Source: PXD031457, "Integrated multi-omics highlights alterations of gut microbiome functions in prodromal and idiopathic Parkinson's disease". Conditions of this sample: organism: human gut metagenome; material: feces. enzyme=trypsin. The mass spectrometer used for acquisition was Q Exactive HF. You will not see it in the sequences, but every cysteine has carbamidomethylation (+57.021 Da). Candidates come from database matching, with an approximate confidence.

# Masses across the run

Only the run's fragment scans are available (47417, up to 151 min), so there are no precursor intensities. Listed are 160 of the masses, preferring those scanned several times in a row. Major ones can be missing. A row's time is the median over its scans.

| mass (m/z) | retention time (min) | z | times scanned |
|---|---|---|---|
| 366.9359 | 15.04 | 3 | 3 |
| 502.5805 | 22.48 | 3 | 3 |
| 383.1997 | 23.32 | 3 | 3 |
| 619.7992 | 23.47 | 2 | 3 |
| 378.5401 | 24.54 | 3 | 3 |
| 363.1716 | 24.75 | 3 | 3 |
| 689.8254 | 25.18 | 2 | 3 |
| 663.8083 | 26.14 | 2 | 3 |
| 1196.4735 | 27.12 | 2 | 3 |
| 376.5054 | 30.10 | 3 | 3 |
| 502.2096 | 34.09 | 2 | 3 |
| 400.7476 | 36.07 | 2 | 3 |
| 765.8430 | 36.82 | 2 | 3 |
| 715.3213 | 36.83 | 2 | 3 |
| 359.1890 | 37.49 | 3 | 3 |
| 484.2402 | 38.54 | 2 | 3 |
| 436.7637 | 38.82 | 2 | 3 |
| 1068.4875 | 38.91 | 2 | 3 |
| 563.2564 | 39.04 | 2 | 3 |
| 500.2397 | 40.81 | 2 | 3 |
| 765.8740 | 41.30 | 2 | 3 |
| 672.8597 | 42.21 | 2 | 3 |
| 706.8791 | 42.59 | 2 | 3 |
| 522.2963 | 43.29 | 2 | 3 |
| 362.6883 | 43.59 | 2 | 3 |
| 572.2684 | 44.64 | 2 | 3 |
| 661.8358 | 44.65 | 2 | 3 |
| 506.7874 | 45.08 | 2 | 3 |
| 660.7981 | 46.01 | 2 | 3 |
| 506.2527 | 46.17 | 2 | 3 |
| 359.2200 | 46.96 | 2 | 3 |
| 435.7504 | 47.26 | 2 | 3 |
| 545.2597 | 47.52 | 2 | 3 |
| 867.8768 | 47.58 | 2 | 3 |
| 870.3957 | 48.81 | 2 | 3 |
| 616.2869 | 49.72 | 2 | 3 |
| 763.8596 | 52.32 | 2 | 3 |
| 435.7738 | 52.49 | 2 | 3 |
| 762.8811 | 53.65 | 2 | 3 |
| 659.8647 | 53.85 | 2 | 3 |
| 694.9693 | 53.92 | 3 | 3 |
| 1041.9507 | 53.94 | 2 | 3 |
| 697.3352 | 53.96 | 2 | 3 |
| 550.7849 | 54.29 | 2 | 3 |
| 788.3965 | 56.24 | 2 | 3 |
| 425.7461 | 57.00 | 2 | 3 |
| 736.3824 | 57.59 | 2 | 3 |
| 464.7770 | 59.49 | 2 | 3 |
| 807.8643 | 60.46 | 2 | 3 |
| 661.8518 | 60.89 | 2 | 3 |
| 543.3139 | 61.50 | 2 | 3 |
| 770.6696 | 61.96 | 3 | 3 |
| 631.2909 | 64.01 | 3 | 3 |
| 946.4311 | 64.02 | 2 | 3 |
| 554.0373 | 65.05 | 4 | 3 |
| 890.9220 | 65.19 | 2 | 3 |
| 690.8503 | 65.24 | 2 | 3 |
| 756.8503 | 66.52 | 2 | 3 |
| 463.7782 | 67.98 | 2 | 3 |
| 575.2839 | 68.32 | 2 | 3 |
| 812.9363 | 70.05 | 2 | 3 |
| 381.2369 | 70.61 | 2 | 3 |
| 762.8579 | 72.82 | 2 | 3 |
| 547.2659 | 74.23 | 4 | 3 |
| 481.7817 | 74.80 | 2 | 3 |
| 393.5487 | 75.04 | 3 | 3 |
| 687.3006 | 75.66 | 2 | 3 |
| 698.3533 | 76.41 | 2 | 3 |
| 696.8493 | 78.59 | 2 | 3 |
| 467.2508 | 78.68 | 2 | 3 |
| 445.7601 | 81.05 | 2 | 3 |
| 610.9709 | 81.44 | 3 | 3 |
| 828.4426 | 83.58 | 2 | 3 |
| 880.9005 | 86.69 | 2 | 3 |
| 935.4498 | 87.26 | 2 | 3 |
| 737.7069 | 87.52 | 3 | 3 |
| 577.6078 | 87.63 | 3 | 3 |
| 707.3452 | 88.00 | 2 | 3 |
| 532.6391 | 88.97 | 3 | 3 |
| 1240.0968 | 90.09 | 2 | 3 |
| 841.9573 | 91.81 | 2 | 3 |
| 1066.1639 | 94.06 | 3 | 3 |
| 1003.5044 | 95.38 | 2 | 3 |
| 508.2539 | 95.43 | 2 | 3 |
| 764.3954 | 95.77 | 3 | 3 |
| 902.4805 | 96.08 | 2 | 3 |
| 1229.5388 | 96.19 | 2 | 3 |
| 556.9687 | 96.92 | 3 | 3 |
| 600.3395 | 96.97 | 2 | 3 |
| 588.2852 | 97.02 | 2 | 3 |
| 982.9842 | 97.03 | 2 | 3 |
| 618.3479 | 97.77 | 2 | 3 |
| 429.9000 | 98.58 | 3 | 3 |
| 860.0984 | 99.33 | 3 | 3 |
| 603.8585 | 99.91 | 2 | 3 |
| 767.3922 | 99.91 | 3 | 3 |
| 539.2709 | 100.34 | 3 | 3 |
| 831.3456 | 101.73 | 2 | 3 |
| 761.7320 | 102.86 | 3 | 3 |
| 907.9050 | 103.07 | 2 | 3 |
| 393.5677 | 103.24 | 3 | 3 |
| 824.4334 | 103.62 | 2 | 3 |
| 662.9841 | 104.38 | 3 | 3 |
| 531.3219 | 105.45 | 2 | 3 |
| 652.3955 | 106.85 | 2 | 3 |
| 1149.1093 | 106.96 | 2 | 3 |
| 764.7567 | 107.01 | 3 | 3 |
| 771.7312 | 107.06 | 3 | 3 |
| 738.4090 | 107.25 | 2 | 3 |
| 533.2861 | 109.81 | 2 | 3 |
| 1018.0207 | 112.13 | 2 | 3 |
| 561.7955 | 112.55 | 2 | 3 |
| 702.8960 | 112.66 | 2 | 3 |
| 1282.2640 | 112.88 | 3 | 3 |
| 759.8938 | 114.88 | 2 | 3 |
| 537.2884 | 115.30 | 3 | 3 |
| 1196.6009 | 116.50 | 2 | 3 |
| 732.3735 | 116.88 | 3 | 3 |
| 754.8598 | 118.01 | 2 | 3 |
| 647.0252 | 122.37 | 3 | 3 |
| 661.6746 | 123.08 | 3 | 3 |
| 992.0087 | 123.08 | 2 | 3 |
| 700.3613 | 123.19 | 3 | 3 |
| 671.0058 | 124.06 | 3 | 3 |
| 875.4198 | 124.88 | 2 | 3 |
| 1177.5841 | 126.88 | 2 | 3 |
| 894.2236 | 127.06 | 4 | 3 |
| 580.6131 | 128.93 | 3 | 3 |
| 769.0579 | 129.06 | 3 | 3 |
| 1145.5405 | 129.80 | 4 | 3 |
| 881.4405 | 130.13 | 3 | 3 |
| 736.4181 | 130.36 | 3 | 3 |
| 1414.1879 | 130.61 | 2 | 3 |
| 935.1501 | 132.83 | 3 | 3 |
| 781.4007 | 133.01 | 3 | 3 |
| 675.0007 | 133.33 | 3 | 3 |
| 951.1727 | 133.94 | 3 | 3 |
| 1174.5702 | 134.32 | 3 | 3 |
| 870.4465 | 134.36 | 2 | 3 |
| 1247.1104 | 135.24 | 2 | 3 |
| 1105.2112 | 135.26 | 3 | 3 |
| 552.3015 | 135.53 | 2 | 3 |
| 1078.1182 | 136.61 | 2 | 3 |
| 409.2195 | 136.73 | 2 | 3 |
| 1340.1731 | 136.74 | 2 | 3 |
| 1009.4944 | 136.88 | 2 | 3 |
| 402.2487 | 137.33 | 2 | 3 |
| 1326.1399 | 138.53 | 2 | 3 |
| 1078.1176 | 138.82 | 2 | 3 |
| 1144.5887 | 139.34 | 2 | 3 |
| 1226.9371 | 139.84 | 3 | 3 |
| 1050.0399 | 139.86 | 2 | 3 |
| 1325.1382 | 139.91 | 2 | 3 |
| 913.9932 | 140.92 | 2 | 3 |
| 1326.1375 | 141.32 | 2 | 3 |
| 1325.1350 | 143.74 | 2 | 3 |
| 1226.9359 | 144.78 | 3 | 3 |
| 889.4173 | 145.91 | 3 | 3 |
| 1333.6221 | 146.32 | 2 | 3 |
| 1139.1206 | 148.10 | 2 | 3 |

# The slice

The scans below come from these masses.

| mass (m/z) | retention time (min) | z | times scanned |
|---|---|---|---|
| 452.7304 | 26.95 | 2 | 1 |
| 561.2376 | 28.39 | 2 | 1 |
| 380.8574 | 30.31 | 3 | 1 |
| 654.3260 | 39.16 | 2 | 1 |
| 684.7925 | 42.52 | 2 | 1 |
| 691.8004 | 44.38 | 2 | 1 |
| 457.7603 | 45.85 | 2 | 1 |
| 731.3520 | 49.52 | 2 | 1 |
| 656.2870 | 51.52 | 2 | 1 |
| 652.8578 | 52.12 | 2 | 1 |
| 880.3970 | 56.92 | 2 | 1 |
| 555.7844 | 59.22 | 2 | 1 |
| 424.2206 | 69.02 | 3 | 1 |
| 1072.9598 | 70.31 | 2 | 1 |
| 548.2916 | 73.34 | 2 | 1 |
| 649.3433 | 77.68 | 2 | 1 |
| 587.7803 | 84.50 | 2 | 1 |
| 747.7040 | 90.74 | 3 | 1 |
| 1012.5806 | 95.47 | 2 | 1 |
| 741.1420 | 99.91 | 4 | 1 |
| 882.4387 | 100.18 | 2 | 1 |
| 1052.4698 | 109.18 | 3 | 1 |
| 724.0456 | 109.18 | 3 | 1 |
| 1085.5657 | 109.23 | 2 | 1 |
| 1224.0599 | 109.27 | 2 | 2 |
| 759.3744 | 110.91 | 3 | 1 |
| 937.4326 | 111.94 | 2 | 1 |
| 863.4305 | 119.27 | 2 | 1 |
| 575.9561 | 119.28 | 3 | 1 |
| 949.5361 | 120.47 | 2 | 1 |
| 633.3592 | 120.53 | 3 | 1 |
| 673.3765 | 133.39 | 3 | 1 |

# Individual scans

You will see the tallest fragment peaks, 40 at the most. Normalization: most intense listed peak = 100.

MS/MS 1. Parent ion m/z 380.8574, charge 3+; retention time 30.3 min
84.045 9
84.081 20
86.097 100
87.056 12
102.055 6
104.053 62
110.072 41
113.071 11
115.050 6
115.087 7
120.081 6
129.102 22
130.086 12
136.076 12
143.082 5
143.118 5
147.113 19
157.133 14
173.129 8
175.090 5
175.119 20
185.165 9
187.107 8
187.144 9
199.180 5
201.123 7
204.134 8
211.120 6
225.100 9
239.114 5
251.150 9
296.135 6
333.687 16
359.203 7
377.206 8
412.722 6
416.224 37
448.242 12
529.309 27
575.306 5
Suggested sequence: GGMAASHLGPSR - almost certain, 99%
Peak annotations: 86.097 (imm. L/I) | 87.056 (a_2) | 104.053 (imm. M) | 110.072 (imm. H) | 115.050 (b_2) | 115.087 (int(AA-CO)) | 143.082 (int(AA)) | 175.119 (y_1) | 225.100 (int(SH)) | 251.150 (int(HL)) | 296.135 (int(ASH)) | 333.687 (y_6++) | 359.203 (y_3) | 377.206 (y_7++) | 412.722 (y_8++) | 416.224 (y_4) | 448.242 (y_9++) | 529.309 (y_5)

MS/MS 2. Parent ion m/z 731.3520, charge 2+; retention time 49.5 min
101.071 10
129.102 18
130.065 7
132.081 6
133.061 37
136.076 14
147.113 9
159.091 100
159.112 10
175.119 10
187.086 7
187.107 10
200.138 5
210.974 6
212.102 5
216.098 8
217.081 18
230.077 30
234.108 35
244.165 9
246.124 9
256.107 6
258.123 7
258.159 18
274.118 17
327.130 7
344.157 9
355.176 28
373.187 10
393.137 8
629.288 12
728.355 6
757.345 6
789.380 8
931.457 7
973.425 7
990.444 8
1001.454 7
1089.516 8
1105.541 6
Suggested sequence: VSWVDDKGNVQTN - almost certain, 99%
Peak annotations: 101.071 (imm. Q) | 133.061 (y_1) | 159.091 (imm. W) | 159.112 (a_2) | 187.107 (b_2) | 216.098 (y_2-H2O) | 217.081 (y_2-NH3) | 234.108 (y_2) | 246.124 (int(SW-CO)) | 256.107 (int(SW-H2O)) | 274.118 (int(SW)) | 344.157 (y_3-H2O) | 355.176 (b_3-H2O) | 373.187 (b_3) | 629.288 (y_11-H2O++) | 973.425 (y_9-NH3) | 990.444 (y_9) | 1089.516 (y_10)

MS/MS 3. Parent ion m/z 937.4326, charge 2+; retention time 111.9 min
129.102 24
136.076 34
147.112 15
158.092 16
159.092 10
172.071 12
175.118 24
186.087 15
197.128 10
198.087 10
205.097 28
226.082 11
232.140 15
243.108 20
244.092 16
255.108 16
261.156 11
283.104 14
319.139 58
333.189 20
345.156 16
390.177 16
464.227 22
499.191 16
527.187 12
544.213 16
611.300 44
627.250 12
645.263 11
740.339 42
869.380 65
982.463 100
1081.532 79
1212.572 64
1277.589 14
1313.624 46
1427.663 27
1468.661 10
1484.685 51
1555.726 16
Suggested sequence: FGNAGNTMVIEEFMTGR - almost certain, 99%
Peak annotations: 158.092 (y_1-NH3) | 172.071 (int(GN)) | 175.118 (y_1) | 186.087 (int(NA)) | 205.097 (b_2) | 232.140 (y_2) | 243.108 (int(GNA)) | 319.139 (b_3) | 333.189 (y_3) | 390.177 (b_4) | 464.227 (y_4) | 544.213 (b_6-NH3) | 611.300 (y_5) | 645.263 (b_7-NH3) | 740.339 (y_6) | 869.380 (y_7) | 982.463 (y_8) | 1081.532 (y_9) | 1212.572 (y_10) | 1313.624 (y_11) | 1427.663 (y_12) | 1484.685 (y_13) | 1555.726 (y_14)

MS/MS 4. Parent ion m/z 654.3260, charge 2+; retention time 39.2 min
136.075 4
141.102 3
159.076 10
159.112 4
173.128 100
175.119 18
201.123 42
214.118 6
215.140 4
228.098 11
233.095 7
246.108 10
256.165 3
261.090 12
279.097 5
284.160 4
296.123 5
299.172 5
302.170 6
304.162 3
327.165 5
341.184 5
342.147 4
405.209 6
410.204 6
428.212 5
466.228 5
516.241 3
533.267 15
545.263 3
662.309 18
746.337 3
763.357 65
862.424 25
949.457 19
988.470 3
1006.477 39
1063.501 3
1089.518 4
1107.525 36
Suggested sequence: SLTGSVTEQTER - almost certain, 99%
Peak annotations: 159.076 (int(TG)) | 173.128 (a_2) | 175.119 (y_1) | 201.123 (b_2) | 215.140 (int(LT)) | 228.098 (int(TGS-H2O)) | 246.108 (int(TGS)) | 284.160 (b_3-H2O) | 302.170 (b_3) | 304.162 (y_2) | 341.184 (b_4-H2O) | 405.209 (y_3) | 428.212 (b_5-H2O) | 466.228 (y_8-H2O++) | 516.241 (y_4-NH3) | 533.267 (y_4) | 545.263 (y_10-H2O++) | 662.309 (y_5) | 746.337 (y_6-NH3) | 763.357 (y_6) | 862.424 (y_7) | 949.457 (y_8) | 988.470 (y_9-H2O) | 1006.477 (y_9) | 1089.518 (y_10-H2O) | 1107.525 (y_10)

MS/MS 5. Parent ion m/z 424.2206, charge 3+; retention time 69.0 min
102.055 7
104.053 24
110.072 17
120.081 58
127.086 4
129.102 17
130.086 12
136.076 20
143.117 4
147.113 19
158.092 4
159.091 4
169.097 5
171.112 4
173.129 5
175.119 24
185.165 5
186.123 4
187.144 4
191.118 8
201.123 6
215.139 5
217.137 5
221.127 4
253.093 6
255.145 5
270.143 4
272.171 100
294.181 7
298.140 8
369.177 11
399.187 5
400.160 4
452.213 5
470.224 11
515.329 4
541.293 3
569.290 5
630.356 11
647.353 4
Suggested sequence: TPAEAVAMIDPR - almost certain, 99%
Peak annotations: 102.055 (imm. E) | 104.053 (imm. M) | 158.092 (y_1-NH3) | 169.097 (int(PA)) | 171.112 (a_2) | 175.119 (y_1) | 255.145 (y_2-NH3) | 270.143 (b_3) | 272.171 (y_2) | 298.140 (int(PAE)) | 369.177 (int(PAEA)) | 399.187 (b_4) | 452.213 (b_5-H2O) | 470.224 (b_5) | 541.293 (a_6) | 569.290 (b_6)

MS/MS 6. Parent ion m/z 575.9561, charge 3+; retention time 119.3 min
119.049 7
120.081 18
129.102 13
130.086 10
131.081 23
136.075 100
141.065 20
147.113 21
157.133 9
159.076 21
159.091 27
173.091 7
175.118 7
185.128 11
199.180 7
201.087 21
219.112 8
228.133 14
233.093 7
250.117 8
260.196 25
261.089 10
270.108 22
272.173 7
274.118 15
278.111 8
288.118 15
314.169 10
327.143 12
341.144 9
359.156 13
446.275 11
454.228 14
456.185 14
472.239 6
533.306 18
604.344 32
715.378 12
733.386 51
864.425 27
Suggested sequence: GTEALLNYMEASWLK - almost certain, 99%
Peak annotations: 129.102 (y_1-H2O) | 130.086 (y_1-NH3) | 131.081 (a_2) | 136.075 (imm. Y) | 141.065 (b_2-H2O) | 147.113 (y_1) | 157.133 (int(AL-CO)) | 159.076 (b_2) | 159.091 (imm. W) | 173.091 (int(EA-CO)) | 185.128 (int(AL)) | 201.087 (int(EA)) | 228.133 (int(LN)) | 233.093 (int(ME-CO)) | 250.117 (int(NY-CO)) | 260.196 (y_2) | 261.089 (int(ME)) | 270.108 (b_3-H2O) | 274.118 (int(SW)) | 278.111 (int(NY)) | 288.118 (b_3) | 314.169 (int(EAL)) | 341.144 (b_4-H2O) | 359.156 (b_4) | 446.275 (y_3) | 454.228 (b_5-H2O) | 472.239 (b_5) | 533.306 (y_4) | 604.344 (y_5) | 715.378 (y_6-H2O) | 733.386 (y_6) | 864.425 (y_7)

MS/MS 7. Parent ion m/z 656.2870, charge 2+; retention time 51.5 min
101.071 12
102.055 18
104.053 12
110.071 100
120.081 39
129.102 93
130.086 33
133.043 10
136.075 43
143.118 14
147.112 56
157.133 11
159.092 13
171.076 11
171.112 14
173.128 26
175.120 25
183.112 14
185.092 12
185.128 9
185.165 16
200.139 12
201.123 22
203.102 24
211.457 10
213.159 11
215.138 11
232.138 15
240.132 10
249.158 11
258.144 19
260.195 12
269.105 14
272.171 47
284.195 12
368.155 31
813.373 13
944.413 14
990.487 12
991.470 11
Suggested sequence: TEHMFFENEK - highly likely, 90%
Peak annotations: 102.055 (imm. E) | 104.053 (imm. M) | 110.071 (imm. H) | 120.081 (imm. F) | 129.102 (y_1-H2O) | 130.086 (y_1-NH3) | 147.112 (y_1) | 203.102 (a_2) | 258.144 (y_2-H2O) | 368.155 (b_3) | 813.373 (y_6) | 944.413 (y_7)

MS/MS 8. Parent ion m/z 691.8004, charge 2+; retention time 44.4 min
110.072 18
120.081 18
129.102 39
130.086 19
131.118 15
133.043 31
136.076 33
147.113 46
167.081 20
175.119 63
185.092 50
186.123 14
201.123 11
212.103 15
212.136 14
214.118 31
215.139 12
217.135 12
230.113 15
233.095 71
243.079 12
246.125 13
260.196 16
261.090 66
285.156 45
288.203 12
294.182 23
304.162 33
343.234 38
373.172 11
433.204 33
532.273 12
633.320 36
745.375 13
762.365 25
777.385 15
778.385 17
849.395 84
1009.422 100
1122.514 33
Suggested sequence: no reliable match

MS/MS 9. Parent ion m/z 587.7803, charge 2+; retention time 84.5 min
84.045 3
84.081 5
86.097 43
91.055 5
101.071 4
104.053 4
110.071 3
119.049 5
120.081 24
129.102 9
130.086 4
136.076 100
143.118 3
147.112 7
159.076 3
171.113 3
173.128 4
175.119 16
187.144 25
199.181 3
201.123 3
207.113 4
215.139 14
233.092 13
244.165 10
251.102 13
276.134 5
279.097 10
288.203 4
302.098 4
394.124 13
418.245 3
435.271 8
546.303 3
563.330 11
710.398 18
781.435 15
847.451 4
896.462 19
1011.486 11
Suggested sequence: YDDAFQFIR - almost certain, 99%
Peak annotations: 84.045 (imm. Q-NH3) | 86.097 (imm. L/I) | 101.071 (imm. Q) | 120.081 (imm. F) | 136.076 (imm. Y) | 175.119 (y_1) | 251.102 (a_2) | 276.134 (int(FQ)) | 279.097 (b_2) | 288.203 (y_2) | 302.098 (int(DDA)) | 394.124 (b_3) | 418.245 (y_3-NH3) | 435.271 (y_3) | 546.303 (y_4-NH3) | 563.330 (y_4) | 710.398 (y_5) | 781.435 (y_6) | 896.462 (y_7) | 1011.486 (y_8)

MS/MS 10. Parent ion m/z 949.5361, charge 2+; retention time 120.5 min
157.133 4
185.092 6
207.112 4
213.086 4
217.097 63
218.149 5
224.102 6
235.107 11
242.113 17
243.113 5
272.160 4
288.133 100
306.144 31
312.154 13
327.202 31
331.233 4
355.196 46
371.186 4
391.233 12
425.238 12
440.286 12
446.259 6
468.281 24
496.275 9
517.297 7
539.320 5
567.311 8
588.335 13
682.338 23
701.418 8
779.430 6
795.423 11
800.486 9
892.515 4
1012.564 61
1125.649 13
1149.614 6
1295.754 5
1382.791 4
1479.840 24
Suggested sequence: FSALPSGIIPDVIAADIAK - almost certain, 99%
Peak annotations: 185.092 (int(PS)) | 207.112 (a_2) | 213.086 (int(PD)) | 217.097 (b_2-H2O) | 218.149 (y_2) | 224.102 (int(PSG-H2O)) | 235.107 (b_2) | 242.113 (int(PSG)) | 272.160 (int(SAL)) | 288.133 (b_3-H2O) | 306.144 (b_3) | 312.154 (int(PDV)) | 331.233 (y_3) | 355.196 (int(LPSG)) | 425.238 (int(IPDV)) | 446.259 (y_4) | 468.281 (int(PSGII)) | 496.275 (int(PDVIA)) | 517.297 (y_5) | 567.311 (int(PDVIAA)) | 588.335 (y_6) | 701.418 (y_7) | 800.486 (y_8) | 1012.564 (y_10) | 1125.649 (y_11) | 1295.754 (y_13) | 1382.791 (y_14) | 1479.840 (y_15)

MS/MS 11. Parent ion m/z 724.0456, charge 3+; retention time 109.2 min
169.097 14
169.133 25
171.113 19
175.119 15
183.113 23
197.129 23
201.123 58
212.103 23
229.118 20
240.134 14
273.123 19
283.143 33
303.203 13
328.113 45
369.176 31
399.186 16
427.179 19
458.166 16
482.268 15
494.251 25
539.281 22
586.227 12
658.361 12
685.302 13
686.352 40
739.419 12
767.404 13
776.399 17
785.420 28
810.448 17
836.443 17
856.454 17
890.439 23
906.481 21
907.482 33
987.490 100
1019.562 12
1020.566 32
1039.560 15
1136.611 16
Suggested sequence: EVPAAELGFVAVPNMDQVGVK - highly likely, 90%
Peak annotations: 201.123 (a_2) | 229.118 (b_2) | 240.134 (int(PAA)) | 303.203 (y_3) | 369.176 (int(PAAE)) | 494.251 (y_9++) | 539.281 (int(PAAELG)) | 586.227 (int(PNMDQ)) | 685.302 (int(PNMDQV)) | 767.404 (b_8) | 776.399 (y_7) | 890.439 (y_8) | 987.490 (y_9)

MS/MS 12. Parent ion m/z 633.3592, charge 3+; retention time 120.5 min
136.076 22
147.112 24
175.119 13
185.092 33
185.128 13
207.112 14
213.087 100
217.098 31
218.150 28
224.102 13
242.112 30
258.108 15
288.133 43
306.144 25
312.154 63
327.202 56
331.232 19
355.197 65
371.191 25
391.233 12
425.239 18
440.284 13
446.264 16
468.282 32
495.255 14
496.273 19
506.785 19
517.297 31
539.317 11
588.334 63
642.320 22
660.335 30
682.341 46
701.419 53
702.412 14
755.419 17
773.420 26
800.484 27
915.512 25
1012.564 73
The same neutral mass as scan 10, at another charge and at about the same time. Recurring here: that scan's y_2, y_3, y_4, y_5, y_6, y_7, y_8 and y_10.
Suggested sequence: FSALPSGIIPDVIAADIAK - almost certain, 99%
Peak annotations: 147.112 (y_1) | 185.092 (int(PS)) | 185.128 (int(AL)) | 207.112 (a_2) | 213.087 (int(PD)) | 217.098 (b_2-H2O) | 218.150 (y_2) | 224.102 (int(PSG-H2O)) | 242.112 (int(PSG)) | 258.108 (int(AAD)) | 288.133 (b_3-H2O) | 306.144 (b_3) | 312.154 (int(PDV)) | 331.232 (y_3) | 355.197 (int(LPSG)) | 371.191 (int(IAAD)) | 425.239 (int(IPDV)) | 446.264 (y_4) | 468.282 (int(PSGII)) | 496.273 (int(PDVIA)) | 506.785 (y_10++) | 517.297 (y_5) | 588.334 (y_6) | 642.320 (b_7-H2O) | 660.335 (b_7) | 701.419 (y_7) | 773.420 (b_8) | 800.484 (y_8) | 915.512 (y_9) | 1012.564 (y_10)

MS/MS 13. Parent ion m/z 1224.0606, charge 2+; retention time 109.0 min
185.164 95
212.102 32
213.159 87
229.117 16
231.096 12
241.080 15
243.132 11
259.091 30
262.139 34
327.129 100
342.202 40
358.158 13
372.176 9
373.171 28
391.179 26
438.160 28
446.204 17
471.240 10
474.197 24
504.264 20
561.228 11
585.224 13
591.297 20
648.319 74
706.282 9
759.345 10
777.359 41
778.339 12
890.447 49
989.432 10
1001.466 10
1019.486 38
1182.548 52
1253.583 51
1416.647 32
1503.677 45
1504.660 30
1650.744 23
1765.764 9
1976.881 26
Suggested sequence: LVEEPNDFSYAYELEGSIEDK - almost certain, 99%
Peak annotations: 185.164 (a_2) | 212.102 (int(PN)) | 213.159 (b_2) | 229.117 (int(VE)) | 231.096 (int(EE-CO)) | 241.080 (int(EE-H2O)) | 243.132 (int(EL)) | 259.091 (int(EE)) | 262.139 (y_2) | 327.129 (int(PND)) | 342.202 (b_3) | 358.158 (int(VEE)) | 372.176 (int(ELE)) | 373.171 (y_3-H2O) | 391.179 (y_3) | 471.240 (b_4) | 474.197 (int(PNDF)) | 504.264 (y_4) | 561.228 (int(PNDFS)) | 591.297 (y_5) | 648.319 (y_6) | 759.345 (y_7-H2O) | 777.359 (y_7) | 890.447 (y_8) | 1001.466 (y_9-H2O) | 1019.486 (y_9) | 1182.548 (y_10) | 1253.583 (y_11) | 1416.647 (y_12) | 1503.677 (y_13) | 1650.744 (y_14) | 1765.764 (y_15) | 1976.881 (y_17)

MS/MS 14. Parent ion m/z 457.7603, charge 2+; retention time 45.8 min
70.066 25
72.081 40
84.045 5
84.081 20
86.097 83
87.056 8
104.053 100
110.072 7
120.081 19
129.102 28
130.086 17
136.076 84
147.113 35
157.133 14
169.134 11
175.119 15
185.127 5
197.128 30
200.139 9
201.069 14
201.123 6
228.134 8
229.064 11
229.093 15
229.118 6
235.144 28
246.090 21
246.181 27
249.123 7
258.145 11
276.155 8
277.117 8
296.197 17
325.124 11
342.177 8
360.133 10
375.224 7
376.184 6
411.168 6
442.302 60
Suggested sequence: MNNIPVVK - almost certain, 99%
Peak annotations: 70.066 (imm. P) | 72.081 (imm. V) | 84.081 (imm. K-NH3) | 86.097 (imm. L/I) | 87.056 (imm. N) | 104.053 (imm. M) | 129.102 (y_1-H2O) | 130.086 (y_1-NH3) | 147.113 (y_1) | 169.134 (int(PV-CO)) | 197.128 (int(PV)) | 200.139 (int(NI-CO)) | 228.134 (int(NI)) | 229.064 (b_2-NH3) | 229.093 (int(NN)) | 246.090 (b_2) | 246.181 (y_2) | 296.197 (int(PVV)) | 342.177 (int(NNI)) | 360.133 (b_3) | 442.302 (y_4)

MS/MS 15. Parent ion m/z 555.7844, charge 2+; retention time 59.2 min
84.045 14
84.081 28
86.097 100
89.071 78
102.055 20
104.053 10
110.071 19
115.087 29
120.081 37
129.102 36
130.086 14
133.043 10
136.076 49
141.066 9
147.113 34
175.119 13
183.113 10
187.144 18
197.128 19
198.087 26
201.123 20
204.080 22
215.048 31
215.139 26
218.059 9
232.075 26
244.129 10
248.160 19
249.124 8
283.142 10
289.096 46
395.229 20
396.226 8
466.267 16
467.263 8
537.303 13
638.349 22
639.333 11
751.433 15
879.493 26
Suggested sequence: ACGALTAAFTK - almost certain, 99%
Peak annotations: 84.081 (imm. K-NH3) | 86.097 (imm. L/I) | 120.081 (imm. F) | 129.102 (y_1-H2O) | 130.086 (y_1-NH3) | 133.043 (imm. C(cam)) | 147.113 (y_1) | 187.144 (int(LT-CO)) | 197.128 (int(LT-H2O)) | 204.080 (a_2) | 215.139 (int(LT)) | 218.059 (int(CG)) | 232.075 (b_2) | 244.129 (int(TAA)) | 248.160 (y_2) | 249.124 (int(FT)) | 289.096 (b_3) | 395.229 (y_3) | 466.267 (y_4) | 537.303 (y_5) | 638.349 (y_6) | 751.433 (y_7) | 879.493 (y_9)

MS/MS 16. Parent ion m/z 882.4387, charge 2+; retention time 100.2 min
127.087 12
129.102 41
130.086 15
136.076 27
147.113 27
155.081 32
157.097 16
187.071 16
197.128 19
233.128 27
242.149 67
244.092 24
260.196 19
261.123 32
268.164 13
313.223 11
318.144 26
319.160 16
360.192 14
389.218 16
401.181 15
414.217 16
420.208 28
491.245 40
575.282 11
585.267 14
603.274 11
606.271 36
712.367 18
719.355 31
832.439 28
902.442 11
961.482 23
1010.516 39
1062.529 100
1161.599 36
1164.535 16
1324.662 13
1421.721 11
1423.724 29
Suggested sequence: VGEGPYVTELLDATGDK - almost certain, 99%
Peak annotations: 127.087 (int(GP-CO)) | 129.102 (a_2) | 130.086 (y_1-NH3) | 136.076 (imm. Y) | 147.113 (y_1) | 155.081 (int(GP)) | 157.097 (b_2) | 187.071 (int(GE)) | 233.128 (int(PY-CO)) | 244.092 (int(GEG)) | 261.123 (int(PY)) | 318.144 (int(GPY)) | 319.160 (y_3) | 360.192 (int(PYV)) | 420.208 (y_4) | 491.245 (y_5) | 575.282 (a_6) | 585.267 (b_6-H2O) | 603.274 (b_6) | 606.271 (y_6) | 719.355 (y_7) | 832.439 (y_8) | 961.482 (y_9) | 1062.529 (y_10) | 1161.599 (y_11) | 1324.662 (y_12) | 1421.721 (y_13)

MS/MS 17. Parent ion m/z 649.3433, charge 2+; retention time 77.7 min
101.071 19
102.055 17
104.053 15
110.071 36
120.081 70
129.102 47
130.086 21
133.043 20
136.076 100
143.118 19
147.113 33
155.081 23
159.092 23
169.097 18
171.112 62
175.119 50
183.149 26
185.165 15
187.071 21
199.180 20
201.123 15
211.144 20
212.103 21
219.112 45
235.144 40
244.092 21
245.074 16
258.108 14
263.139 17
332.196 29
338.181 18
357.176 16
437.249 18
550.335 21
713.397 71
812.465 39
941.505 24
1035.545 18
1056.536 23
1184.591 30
Suggested sequence: LGAEN(+0.98)VYIVYR - more likely than not, 75%; LGAN(+0.98)EVYIVYR - less likely, 20%
Peak annotations for the first candidate: 102.055 (imm. E) | 136.076 (imm. Y) | 143.118 (a_2) | 171.112 (b_2) | 175.119 (y_1) | 258.108 (int(GAE)) | 338.181 (y_2) | 437.249 (y_3) | 550.335 (y_4) | 713.397 (y_5) | 812.465 (y_6) | 1056.536 (y_8) | 1184.591 (y_10)

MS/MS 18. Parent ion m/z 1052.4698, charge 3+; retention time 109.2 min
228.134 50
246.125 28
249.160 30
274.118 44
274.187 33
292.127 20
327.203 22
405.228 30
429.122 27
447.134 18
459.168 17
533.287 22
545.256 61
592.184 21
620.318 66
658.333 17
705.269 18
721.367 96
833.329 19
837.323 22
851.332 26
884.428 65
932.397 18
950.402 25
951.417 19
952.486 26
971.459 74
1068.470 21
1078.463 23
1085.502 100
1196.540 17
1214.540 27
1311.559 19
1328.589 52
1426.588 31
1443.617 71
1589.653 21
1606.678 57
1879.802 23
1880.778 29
Suggested sequence: IDDDTYQVQVVSWYDNENSYTSQMVR - almost certain, 99%
Peak annotations: 228.134 (int(QV)) | 246.125 (int(SW-CO)) | 274.118 (int(SW)) | 274.187 (y_2) | 292.127 (int(YQ)) | 327.203 (int(VQV)) | 405.228 (y_3) | 447.134 (int(DDDT)) | 459.168 (b_4) | 533.287 (y_4) | 620.318 (y_5) | 705.269 (b_6-H2O) | 721.367 (y_6) | 833.329 (b_7-H2O) | 851.332 (b_7) | 884.428 (y_7) | 932.397 (b_8-H2O) | 950.402 (b_8) | 971.459 (y_8) | 1068.470 (y_9-NH3) | 1078.463 (b_9) | 1085.502 (y_9) | 1196.540 (y_10-H2O) | 1214.540 (y_10) | 1311.559 (y_11-NH3) | 1328.589 (y_11) | 1426.588 (y_12-NH3) | 1443.617 (y_12) | 1589.653 (y_13-NH3) | 1606.678 (y_13) | 1879.802 (y_15)

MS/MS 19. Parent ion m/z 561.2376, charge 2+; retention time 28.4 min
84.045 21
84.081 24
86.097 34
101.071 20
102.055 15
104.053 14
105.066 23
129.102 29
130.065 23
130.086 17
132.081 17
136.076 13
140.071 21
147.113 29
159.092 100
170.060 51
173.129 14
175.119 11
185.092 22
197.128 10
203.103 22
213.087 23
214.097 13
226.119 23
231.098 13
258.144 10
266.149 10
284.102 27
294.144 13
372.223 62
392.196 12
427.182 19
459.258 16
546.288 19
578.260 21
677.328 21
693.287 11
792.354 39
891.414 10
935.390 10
Suggested sequence: WNQDGENMK - almost certain, 99%
Peak annotations: 84.045 (imm. E-H2O) | 84.081 (imm. K-NH3) | 101.071 (imm. Q) | 102.055 (imm. E) | 104.053 (imm. M) | 129.102 (y_1-H2O) | 130.086 (y_1-NH3) | 147.113 (y_1) | 159.092 (imm. W) | 284.102 (b_2-NH3) | 392.196 (y_3) | 578.260 (y_5) | 693.287 (y_6) | 935.390 (y_8)

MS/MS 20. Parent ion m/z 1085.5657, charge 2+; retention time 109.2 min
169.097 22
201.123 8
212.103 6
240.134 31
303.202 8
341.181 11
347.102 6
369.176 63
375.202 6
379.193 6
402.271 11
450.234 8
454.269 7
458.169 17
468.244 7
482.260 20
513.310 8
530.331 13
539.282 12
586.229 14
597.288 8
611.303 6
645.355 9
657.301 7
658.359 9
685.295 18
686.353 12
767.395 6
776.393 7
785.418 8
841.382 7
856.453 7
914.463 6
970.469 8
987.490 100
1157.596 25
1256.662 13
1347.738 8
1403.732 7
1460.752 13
Same neutral mass as scan 11, in a different charge state and at about the same time. The peaks in common include that scan's b_8, y_3, y_7 and y_9.
Suggested sequence: EVPAAELGFVAVPNMDQVGVK - almost certain, 99%
Peak annotations: 169.097 (int(PA)) | 201.123 (a_2) | 212.103 (int(PN)) | 240.134 (int(PAA)) | 303.202 (y_3) | 369.176 (int(PAAE)) | 375.202 (int(GFVA)) | 379.193 (b_4-H2O) | 402.271 (y_4) | 450.234 (b_5-H2O) | 458.169 (int(PNMD)) | 468.244 (b_5) | 482.260 (int(PAAEL)) | 530.331 (y_5) | 539.282 (int(PAAELG)) | 586.229 (int(PNMDQ)) | 597.288 (b_6) | 645.355 (y_6) | 685.295 (int(PNMDQV)) | 767.395 (b_8) | 776.393 (y_7) | 914.463 (b_9) | 970.469 (y_9-NH3) | 987.490 (y_9) | 1157.596 (y_11) | 1256.662 (y_12) | 1403.732 (y_13) | 1460.752 (y_14)

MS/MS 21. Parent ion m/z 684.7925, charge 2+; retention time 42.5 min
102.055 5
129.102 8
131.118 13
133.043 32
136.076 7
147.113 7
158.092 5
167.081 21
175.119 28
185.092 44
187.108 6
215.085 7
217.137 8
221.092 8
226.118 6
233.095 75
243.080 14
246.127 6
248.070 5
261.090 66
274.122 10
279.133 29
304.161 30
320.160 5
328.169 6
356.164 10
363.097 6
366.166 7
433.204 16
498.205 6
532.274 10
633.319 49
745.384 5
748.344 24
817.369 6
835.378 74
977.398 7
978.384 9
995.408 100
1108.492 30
Suggested sequence: EMICSDTVEER - almost certain, 99%
Peak annotations: 102.055 (a_1) | 133.043 (imm. C(cam)) | 158.092 (y_1-NH3) | 175.119 (y_1) | 233.095 (a_2) | 243.080 (b_2-H2O) | 246.127 (int(IC-CO)) | 248.070 (int(CS)) | 261.090 (b_2) | 274.122 (int(IC)) | 304.161 (y_2) | 356.164 (b_3-H2O) | 363.097 (int(CSD)) | 366.166 (y_6-NH3++) | 433.204 (y_3) | 498.205 (y_8++) | 532.274 (y_4) | 633.319 (y_5) | 748.344 (y_6) | 817.369 (y_7-H2O) | 835.378 (y_7) | 977.398 (y_8-H2O) | 978.384 (y_8-NH3) | 995.408 (y_8) | 1108.492 (y_9)

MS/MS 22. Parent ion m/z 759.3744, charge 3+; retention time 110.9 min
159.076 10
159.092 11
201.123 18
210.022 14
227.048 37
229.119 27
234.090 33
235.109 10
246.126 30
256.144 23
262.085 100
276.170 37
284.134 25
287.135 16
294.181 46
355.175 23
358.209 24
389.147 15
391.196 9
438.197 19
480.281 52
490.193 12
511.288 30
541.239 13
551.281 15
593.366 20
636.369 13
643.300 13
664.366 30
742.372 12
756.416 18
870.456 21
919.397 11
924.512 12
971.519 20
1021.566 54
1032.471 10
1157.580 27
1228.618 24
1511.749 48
Suggested sequence: TCIDFKPWAGETNYISVFK - almost certain, 99%
Peak annotations: 159.092 (imm. W) | 201.123 (int(IS)) | 229.119 (int(ID)) | 234.090 (a_2) | 262.085 (b_2) | 276.170 (y_2-H2O) | 294.181 (y_2) | 355.175 (int(PWA)) | 389.147 (int(CID)) | 391.196 (int(DFK)) | 480.281 (y_4) | 490.193 (b_4) | 541.239 (int(PWAGE)) | 593.366 (y_5) | 971.519 (y_8) | 1157.580 (y_10) | 1228.618 (y_11) | 1511.749 (y_13)
Likely co-fragmented peptide: SAQLGDAVQLASLPPAGDILPNK, 3+, precursor 759.08. Ions: 159.076 (b_2) | 287.135 (b_3) | 358.209 (y_3) | 643.300 (b_7) | 742.372 (b_8) | 924.512 (y_9) | 1021.566 (y_10)

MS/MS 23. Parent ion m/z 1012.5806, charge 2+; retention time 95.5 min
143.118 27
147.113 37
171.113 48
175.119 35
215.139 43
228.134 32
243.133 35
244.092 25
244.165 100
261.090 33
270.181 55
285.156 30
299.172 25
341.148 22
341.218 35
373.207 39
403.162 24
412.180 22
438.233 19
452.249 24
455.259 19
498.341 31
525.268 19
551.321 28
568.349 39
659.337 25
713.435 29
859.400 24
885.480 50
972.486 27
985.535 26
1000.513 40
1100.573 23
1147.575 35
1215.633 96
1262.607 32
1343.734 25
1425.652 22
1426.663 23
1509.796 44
Suggested sequence: AVVANLLKPEGLNYGQLPK - almost certain, 99%
Peak annotations: 143.118 (a_2) | 147.113 (y_1) | 171.113 (b_2) | 228.134 (int(NL)) | 244.165 (y_2) | 270.181 (b_3) | 285.156 (int(VAN)) | 299.172 (int(ANL)) | 341.218 (b_4) | 438.233 (b_5-NH3) | 455.259 (b_5) | 551.321 (b_6-NH3) | 568.349 (b_6) | 1100.573 (y_10-H2O) | 1215.633 (y_11) | 1343.734 (y_12)

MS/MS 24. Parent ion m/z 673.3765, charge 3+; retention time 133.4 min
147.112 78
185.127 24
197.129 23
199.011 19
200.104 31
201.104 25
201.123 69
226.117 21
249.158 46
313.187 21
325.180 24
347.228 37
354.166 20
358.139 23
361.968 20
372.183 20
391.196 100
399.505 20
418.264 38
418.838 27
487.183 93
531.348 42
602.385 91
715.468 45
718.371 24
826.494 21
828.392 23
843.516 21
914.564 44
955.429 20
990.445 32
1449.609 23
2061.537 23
Suggested sequence: YLNLPMEEIAQLAIASLK selected as M+1 - almost certain, 98%
Peak annotations: 147.112 (y_1) | 185.127 (int(IA)) | 200.104 (int(AQ)) | 201.123 (y_4-NH3++) | 249.158 (a_2) | 313.187 (int(IAQ)) | 347.228 (y_3) | 358.139 (int(PME)) | 391.196 (b_3) | 418.264 (y_4) | 487.183 (int(PMEE)) | 531.348 (y_5) | 602.385 (y_6) | 715.468 (y_7) | 826.494 (y_8-NH3) | 914.564 (y_9)

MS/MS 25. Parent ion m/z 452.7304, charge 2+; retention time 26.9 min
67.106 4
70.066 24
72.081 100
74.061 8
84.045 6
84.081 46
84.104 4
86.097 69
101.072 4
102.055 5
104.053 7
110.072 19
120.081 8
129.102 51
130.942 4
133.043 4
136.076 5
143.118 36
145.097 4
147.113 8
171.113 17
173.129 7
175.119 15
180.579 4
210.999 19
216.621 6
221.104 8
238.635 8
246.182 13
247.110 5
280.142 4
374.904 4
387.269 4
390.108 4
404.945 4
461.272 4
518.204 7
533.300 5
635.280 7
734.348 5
Suggested sequence: no peptide assigned

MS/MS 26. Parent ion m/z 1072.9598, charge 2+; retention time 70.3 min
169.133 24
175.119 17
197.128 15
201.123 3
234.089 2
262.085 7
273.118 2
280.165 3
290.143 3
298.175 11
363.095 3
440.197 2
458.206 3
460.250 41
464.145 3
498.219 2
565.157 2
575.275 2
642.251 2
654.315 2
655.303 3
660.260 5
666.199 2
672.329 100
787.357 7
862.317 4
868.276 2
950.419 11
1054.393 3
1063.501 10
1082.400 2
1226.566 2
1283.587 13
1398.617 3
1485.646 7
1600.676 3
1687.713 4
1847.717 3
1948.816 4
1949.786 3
Suggested sequence: PVTCSDSDGYIYDPDGIDR - almost certain, 99%
Peak annotations: 169.133 (a_2) | 175.119 (y_1) | 197.128 (b_2) | 201.123 (int(VT)) | 234.089 (int(TC-CO)) | 262.085 (int(TC)) | 273.118 (y_2-NH3) | 280.165 (b_3-H2O) | 290.143 (y_2) | 298.175 (b_3) | 363.095 (int(CSD)) | 440.197 (b_4-H2O) | 458.206 (b_4) | 460.250 (y_4) | 464.145 (int(TCSD)) | 498.219 (int(PDGID)) | 575.275 (y_5) | 642.251 (b_6-H2O) | 654.315 (y_6-H2O) | 655.303 (y_6-NH3) | 660.260 (b_6) | 672.329 (y_6) | 787.357 (y_7) | 862.317 (b_8) | 950.419 (y_8) | 1063.501 (y_9) | 1082.400 (b_10) | 1226.566 (y_10) | 1283.587 (y_11) | 1398.617 (y_12) | 1485.646 (y_13) | 1600.676 (y_14) | 1687.713 (y_15) | 1847.717 (y_16)

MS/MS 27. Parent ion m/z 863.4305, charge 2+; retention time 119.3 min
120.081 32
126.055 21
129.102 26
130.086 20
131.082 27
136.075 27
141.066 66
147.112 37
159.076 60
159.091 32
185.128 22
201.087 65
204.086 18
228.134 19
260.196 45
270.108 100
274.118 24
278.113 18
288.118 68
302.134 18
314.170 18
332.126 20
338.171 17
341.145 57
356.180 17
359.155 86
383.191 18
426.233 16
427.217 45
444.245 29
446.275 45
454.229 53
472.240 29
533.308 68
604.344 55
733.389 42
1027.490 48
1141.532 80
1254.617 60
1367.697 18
The same neutral mass as scan 6, at another charge and at about the same time. Shared peaks include that scan's b_4, b_5, y_1, y_2, y_3, y_4, y_5 and y_6.
Suggested sequence: GTEALLNYMEASWLK - almost certain, 99%
Peak annotations: 129.102 (y_1-H2O) | 130.086 (y_1-NH3) | 131.082 (a_2) | 136.075 (imm. Y) | 141.066 (b_2-H2O) | 147.112 (y_1) | 159.076 (b_2) | 159.091 (imm. W) | 185.128 (int(AL)) | 201.087 (int(EA)) | 228.134 (int(LN)) | 260.196 (y_2) | 270.108 (b_3-H2O) | 274.118 (int(SW)) | 278.113 (int(NY)) | 288.118 (b_3) | 302.134 (int(TEA)) | 314.170 (int(EAL)) | 332.126 (int(MEA)) | 341.145 (b_4-H2O) | 359.155 (b_4) | 444.245 (a_5) | 446.275 (y_3) | 454.229 (b_5-H2O) | 472.240 (b_5) | 533.308 (y_4) | 604.344 (y_5) | 733.389 (y_6) | 1027.490 (y_8) | 1141.532 (y_9) | 1254.617 (y_10) | 1367.697 (y_11)

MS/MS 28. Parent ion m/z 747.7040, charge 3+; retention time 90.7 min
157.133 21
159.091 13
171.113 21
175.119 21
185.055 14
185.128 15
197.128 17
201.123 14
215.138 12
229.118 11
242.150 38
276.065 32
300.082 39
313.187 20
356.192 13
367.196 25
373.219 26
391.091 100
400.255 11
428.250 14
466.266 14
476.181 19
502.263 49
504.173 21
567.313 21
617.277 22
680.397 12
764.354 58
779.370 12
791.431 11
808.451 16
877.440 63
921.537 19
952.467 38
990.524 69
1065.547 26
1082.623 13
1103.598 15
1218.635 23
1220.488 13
Suggested sequence: LADNYDHYNNVIQITVGYK selected as M+1 - highly likely, 90%
Peak annotations: 157.133 (a_2) | 185.128 (b_2) | 367.196 (y_3) | 466.266 (y_4) | 567.313 (y_5) | 680.397 (y_6) | 791.431 (y_7-NH3) | 808.451 (y_7) | 921.537 (y_8) | 1220.488 (b_10)

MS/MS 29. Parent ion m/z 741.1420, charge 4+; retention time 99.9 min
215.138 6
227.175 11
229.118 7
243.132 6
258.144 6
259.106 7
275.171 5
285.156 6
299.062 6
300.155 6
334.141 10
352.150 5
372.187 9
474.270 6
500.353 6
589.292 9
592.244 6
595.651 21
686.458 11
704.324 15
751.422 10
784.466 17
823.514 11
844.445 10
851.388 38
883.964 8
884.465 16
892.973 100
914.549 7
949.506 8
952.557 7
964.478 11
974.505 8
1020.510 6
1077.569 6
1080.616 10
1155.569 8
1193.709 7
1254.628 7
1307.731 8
Suggested sequence: LSNGIEVTSYIPGEGHNLQEHSVVLIR - highly likely, 90%
Peak annotations: 215.138 (int(IE-CO)) | 227.175 (int(LI)) | 229.118 (int(EV)) | 243.132 (int(IE)) | 259.106 (int(SNG)) | 285.156 (int(NGI)) | 300.155 (int(GIE)) | 334.141 (int(TSY-H2O)) | 352.150 (int(TSY)) | 372.187 (b_4) | 500.353 (y_4) | 592.244 (int(PGEGHN)) | 595.651 (y_16+++) | 686.458 (y_6) | 751.422 (y_13++) | 823.514 (y_7) | 844.445 (y_15++) | 883.964 (y_16-H2O++) | 884.465 (y_16-NH3++) | 892.973 (y_16++) | 949.506 (y_17++) | 952.557 (y_8) | 1080.616 (y_9) | 1193.709 (y_10) | 1307.731 (y_11)

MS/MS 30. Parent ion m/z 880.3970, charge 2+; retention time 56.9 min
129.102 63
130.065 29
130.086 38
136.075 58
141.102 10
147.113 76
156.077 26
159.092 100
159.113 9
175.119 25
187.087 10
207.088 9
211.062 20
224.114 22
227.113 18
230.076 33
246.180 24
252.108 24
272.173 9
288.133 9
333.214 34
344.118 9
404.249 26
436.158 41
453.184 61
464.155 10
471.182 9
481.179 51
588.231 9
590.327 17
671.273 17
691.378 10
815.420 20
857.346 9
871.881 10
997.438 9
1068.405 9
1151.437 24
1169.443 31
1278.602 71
Suggested sequence: NDNHPM(+15.99)SEEVWGTVK selected as M+1 - highly likely, 90%; NDNHP(+15.99)MSEEVWGTVK selected as M+1 - less likely, 5%
Peak annotations for the first candidate: 129.102 (y_1-H2O) | 130.086 (y_1-NH3) | 147.113 (y_1) | 159.092 (imm. W) | 224.114 (int(NH-CO)) | 230.076 (b_2) | 246.180 (y_2) | 252.108 (int(NH)) | 344.118 (b_3) | 404.249 (y_4) | 453.184 (a_4) | 464.155 (b_4-NH3) | 481.179 (b_4) | 590.327 (y_5) | 1151.437 (b_10-H2O) | 1169.443 (b_10) | 1278.602 (y_11)

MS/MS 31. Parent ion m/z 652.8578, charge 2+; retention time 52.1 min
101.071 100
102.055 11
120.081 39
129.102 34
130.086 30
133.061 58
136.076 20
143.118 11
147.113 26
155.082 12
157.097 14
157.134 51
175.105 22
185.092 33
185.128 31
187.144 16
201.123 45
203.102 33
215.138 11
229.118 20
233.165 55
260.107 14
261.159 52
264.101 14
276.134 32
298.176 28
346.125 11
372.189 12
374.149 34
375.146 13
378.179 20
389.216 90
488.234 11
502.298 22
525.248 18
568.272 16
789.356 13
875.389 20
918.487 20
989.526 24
Suggested sequence: TSIATDTIINQK - about even, 55%; something unlisted - about even, 45%
Peak annotations: 101.071 (imm. Q) | 129.102 (y_1-H2O) | 130.086 (y_1-NH3) | 147.113 (y_1) | 372.189 (y_3-NH3) | 389.216 (y_3) | 502.298 (y_4)

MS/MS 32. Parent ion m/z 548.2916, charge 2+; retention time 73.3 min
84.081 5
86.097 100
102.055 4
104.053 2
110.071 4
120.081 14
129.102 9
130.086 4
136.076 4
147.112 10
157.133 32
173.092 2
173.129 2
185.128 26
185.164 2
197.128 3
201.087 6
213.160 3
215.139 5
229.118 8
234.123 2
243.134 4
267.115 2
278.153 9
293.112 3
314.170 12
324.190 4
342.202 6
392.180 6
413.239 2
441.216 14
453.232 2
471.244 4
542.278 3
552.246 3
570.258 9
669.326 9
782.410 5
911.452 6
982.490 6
Suggested sequence: IAEIVEYMK - almost certain, 99%
Peak annotations: 84.081 (imm. K-NH3) | 86.097 (imm. L/I) | 102.055 (imm. E) | 104.053 (imm. M) | 129.102 (y_1-H2O) | 130.086 (y_1-NH3) | 136.076 (imm. Y) | 147.112 (y_1) | 157.133 (a_2) | 173.092 (int(AE-CO)) | 185.128 (b_2) | 185.164 (int(IV-CO)) | 201.087 (int(AE)) | 213.160 (int(IV)) | 215.139 (int(EI-CO)) | 229.118 (int(VE)) | 243.134 (int(EI)) | 278.153 (y_2) | 293.112 (int(EY)) | 314.170 (b_3) | 324.190 (int(EIV-H2O)) | 342.202 (int(EIV)) | 392.180 (int(VEY)) | 413.239 (int(AEIV)) | 441.216 (y_3) | 471.244 (int(EIVE)) | 552.246 (y_4-H2O) | 570.258 (y_4) | 669.326 (y_5) | 782.410 (y_6) | 911.452 (y_7) | 982.490 (y_8)

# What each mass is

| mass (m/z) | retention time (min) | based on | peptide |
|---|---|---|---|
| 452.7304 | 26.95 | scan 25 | not assigned |
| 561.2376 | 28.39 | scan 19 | WNQDGENMK |
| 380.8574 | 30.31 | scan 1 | GGMAASHLGPSR |
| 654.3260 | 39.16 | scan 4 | SLTGSVTEQTER |
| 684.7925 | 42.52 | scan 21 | EMICSDTVEER |
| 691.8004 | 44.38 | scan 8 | not assigned |
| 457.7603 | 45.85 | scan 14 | MNNIPVVK |
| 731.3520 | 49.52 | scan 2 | VSWVDDKGNVQTN |
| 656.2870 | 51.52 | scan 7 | TEHMFFENEK |
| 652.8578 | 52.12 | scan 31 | TSIATDTIINQK (uncertain) |
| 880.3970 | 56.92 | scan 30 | NDNHPM(+15.99)SEEVWGTVK selected as M+1 (site uncertain) |
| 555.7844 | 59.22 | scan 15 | ACGALTAAFTK |
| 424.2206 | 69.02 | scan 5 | TPAEAVAMIDPR |
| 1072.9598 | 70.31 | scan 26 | PVTCSDSDGYIYDPDGIDR |
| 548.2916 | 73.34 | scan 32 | IAEIVEYMK |
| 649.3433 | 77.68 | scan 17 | LGAEN(+0.98)VYIVYR (uncertain) |
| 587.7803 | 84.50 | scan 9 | YDDAFQFIR |
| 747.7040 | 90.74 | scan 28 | LADNYDHYNNVIQITVGYK selected as M+1 |
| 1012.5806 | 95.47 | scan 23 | AVVANLLKPEGLNYGQLPK |
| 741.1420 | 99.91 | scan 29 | LSNGIEVTSYIPGEGHNLQEHSVVLIR |
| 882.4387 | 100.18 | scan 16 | VGEGPYVTELLDATGDK |
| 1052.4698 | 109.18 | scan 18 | IDDDTYQVQVVSWYDNENSYTSQMVR |
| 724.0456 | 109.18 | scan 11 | EVPAAELGFVAVPNMDQVGVK |
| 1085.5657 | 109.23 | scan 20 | EVPAAELGFVAVPNMDQVGVK |
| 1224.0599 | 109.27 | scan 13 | LVEEPNDFSYAYELEGSIEDK |
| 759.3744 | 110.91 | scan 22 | TCIDFKPWAGETNYISVFK |
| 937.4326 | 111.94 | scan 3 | FGNAGNTMVIEEFMTGR |
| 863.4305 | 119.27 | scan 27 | GTEALLNYMEASWLK |
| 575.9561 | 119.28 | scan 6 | GTEALLNYMEASWLK |
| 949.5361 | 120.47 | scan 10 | FSALPSGIIPDVIAADIAK |
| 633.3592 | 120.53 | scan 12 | FSALPSGIIPDVIAADIAK |
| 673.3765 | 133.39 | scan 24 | YLNLPMEEIAQLAIASLK selected as M+1 |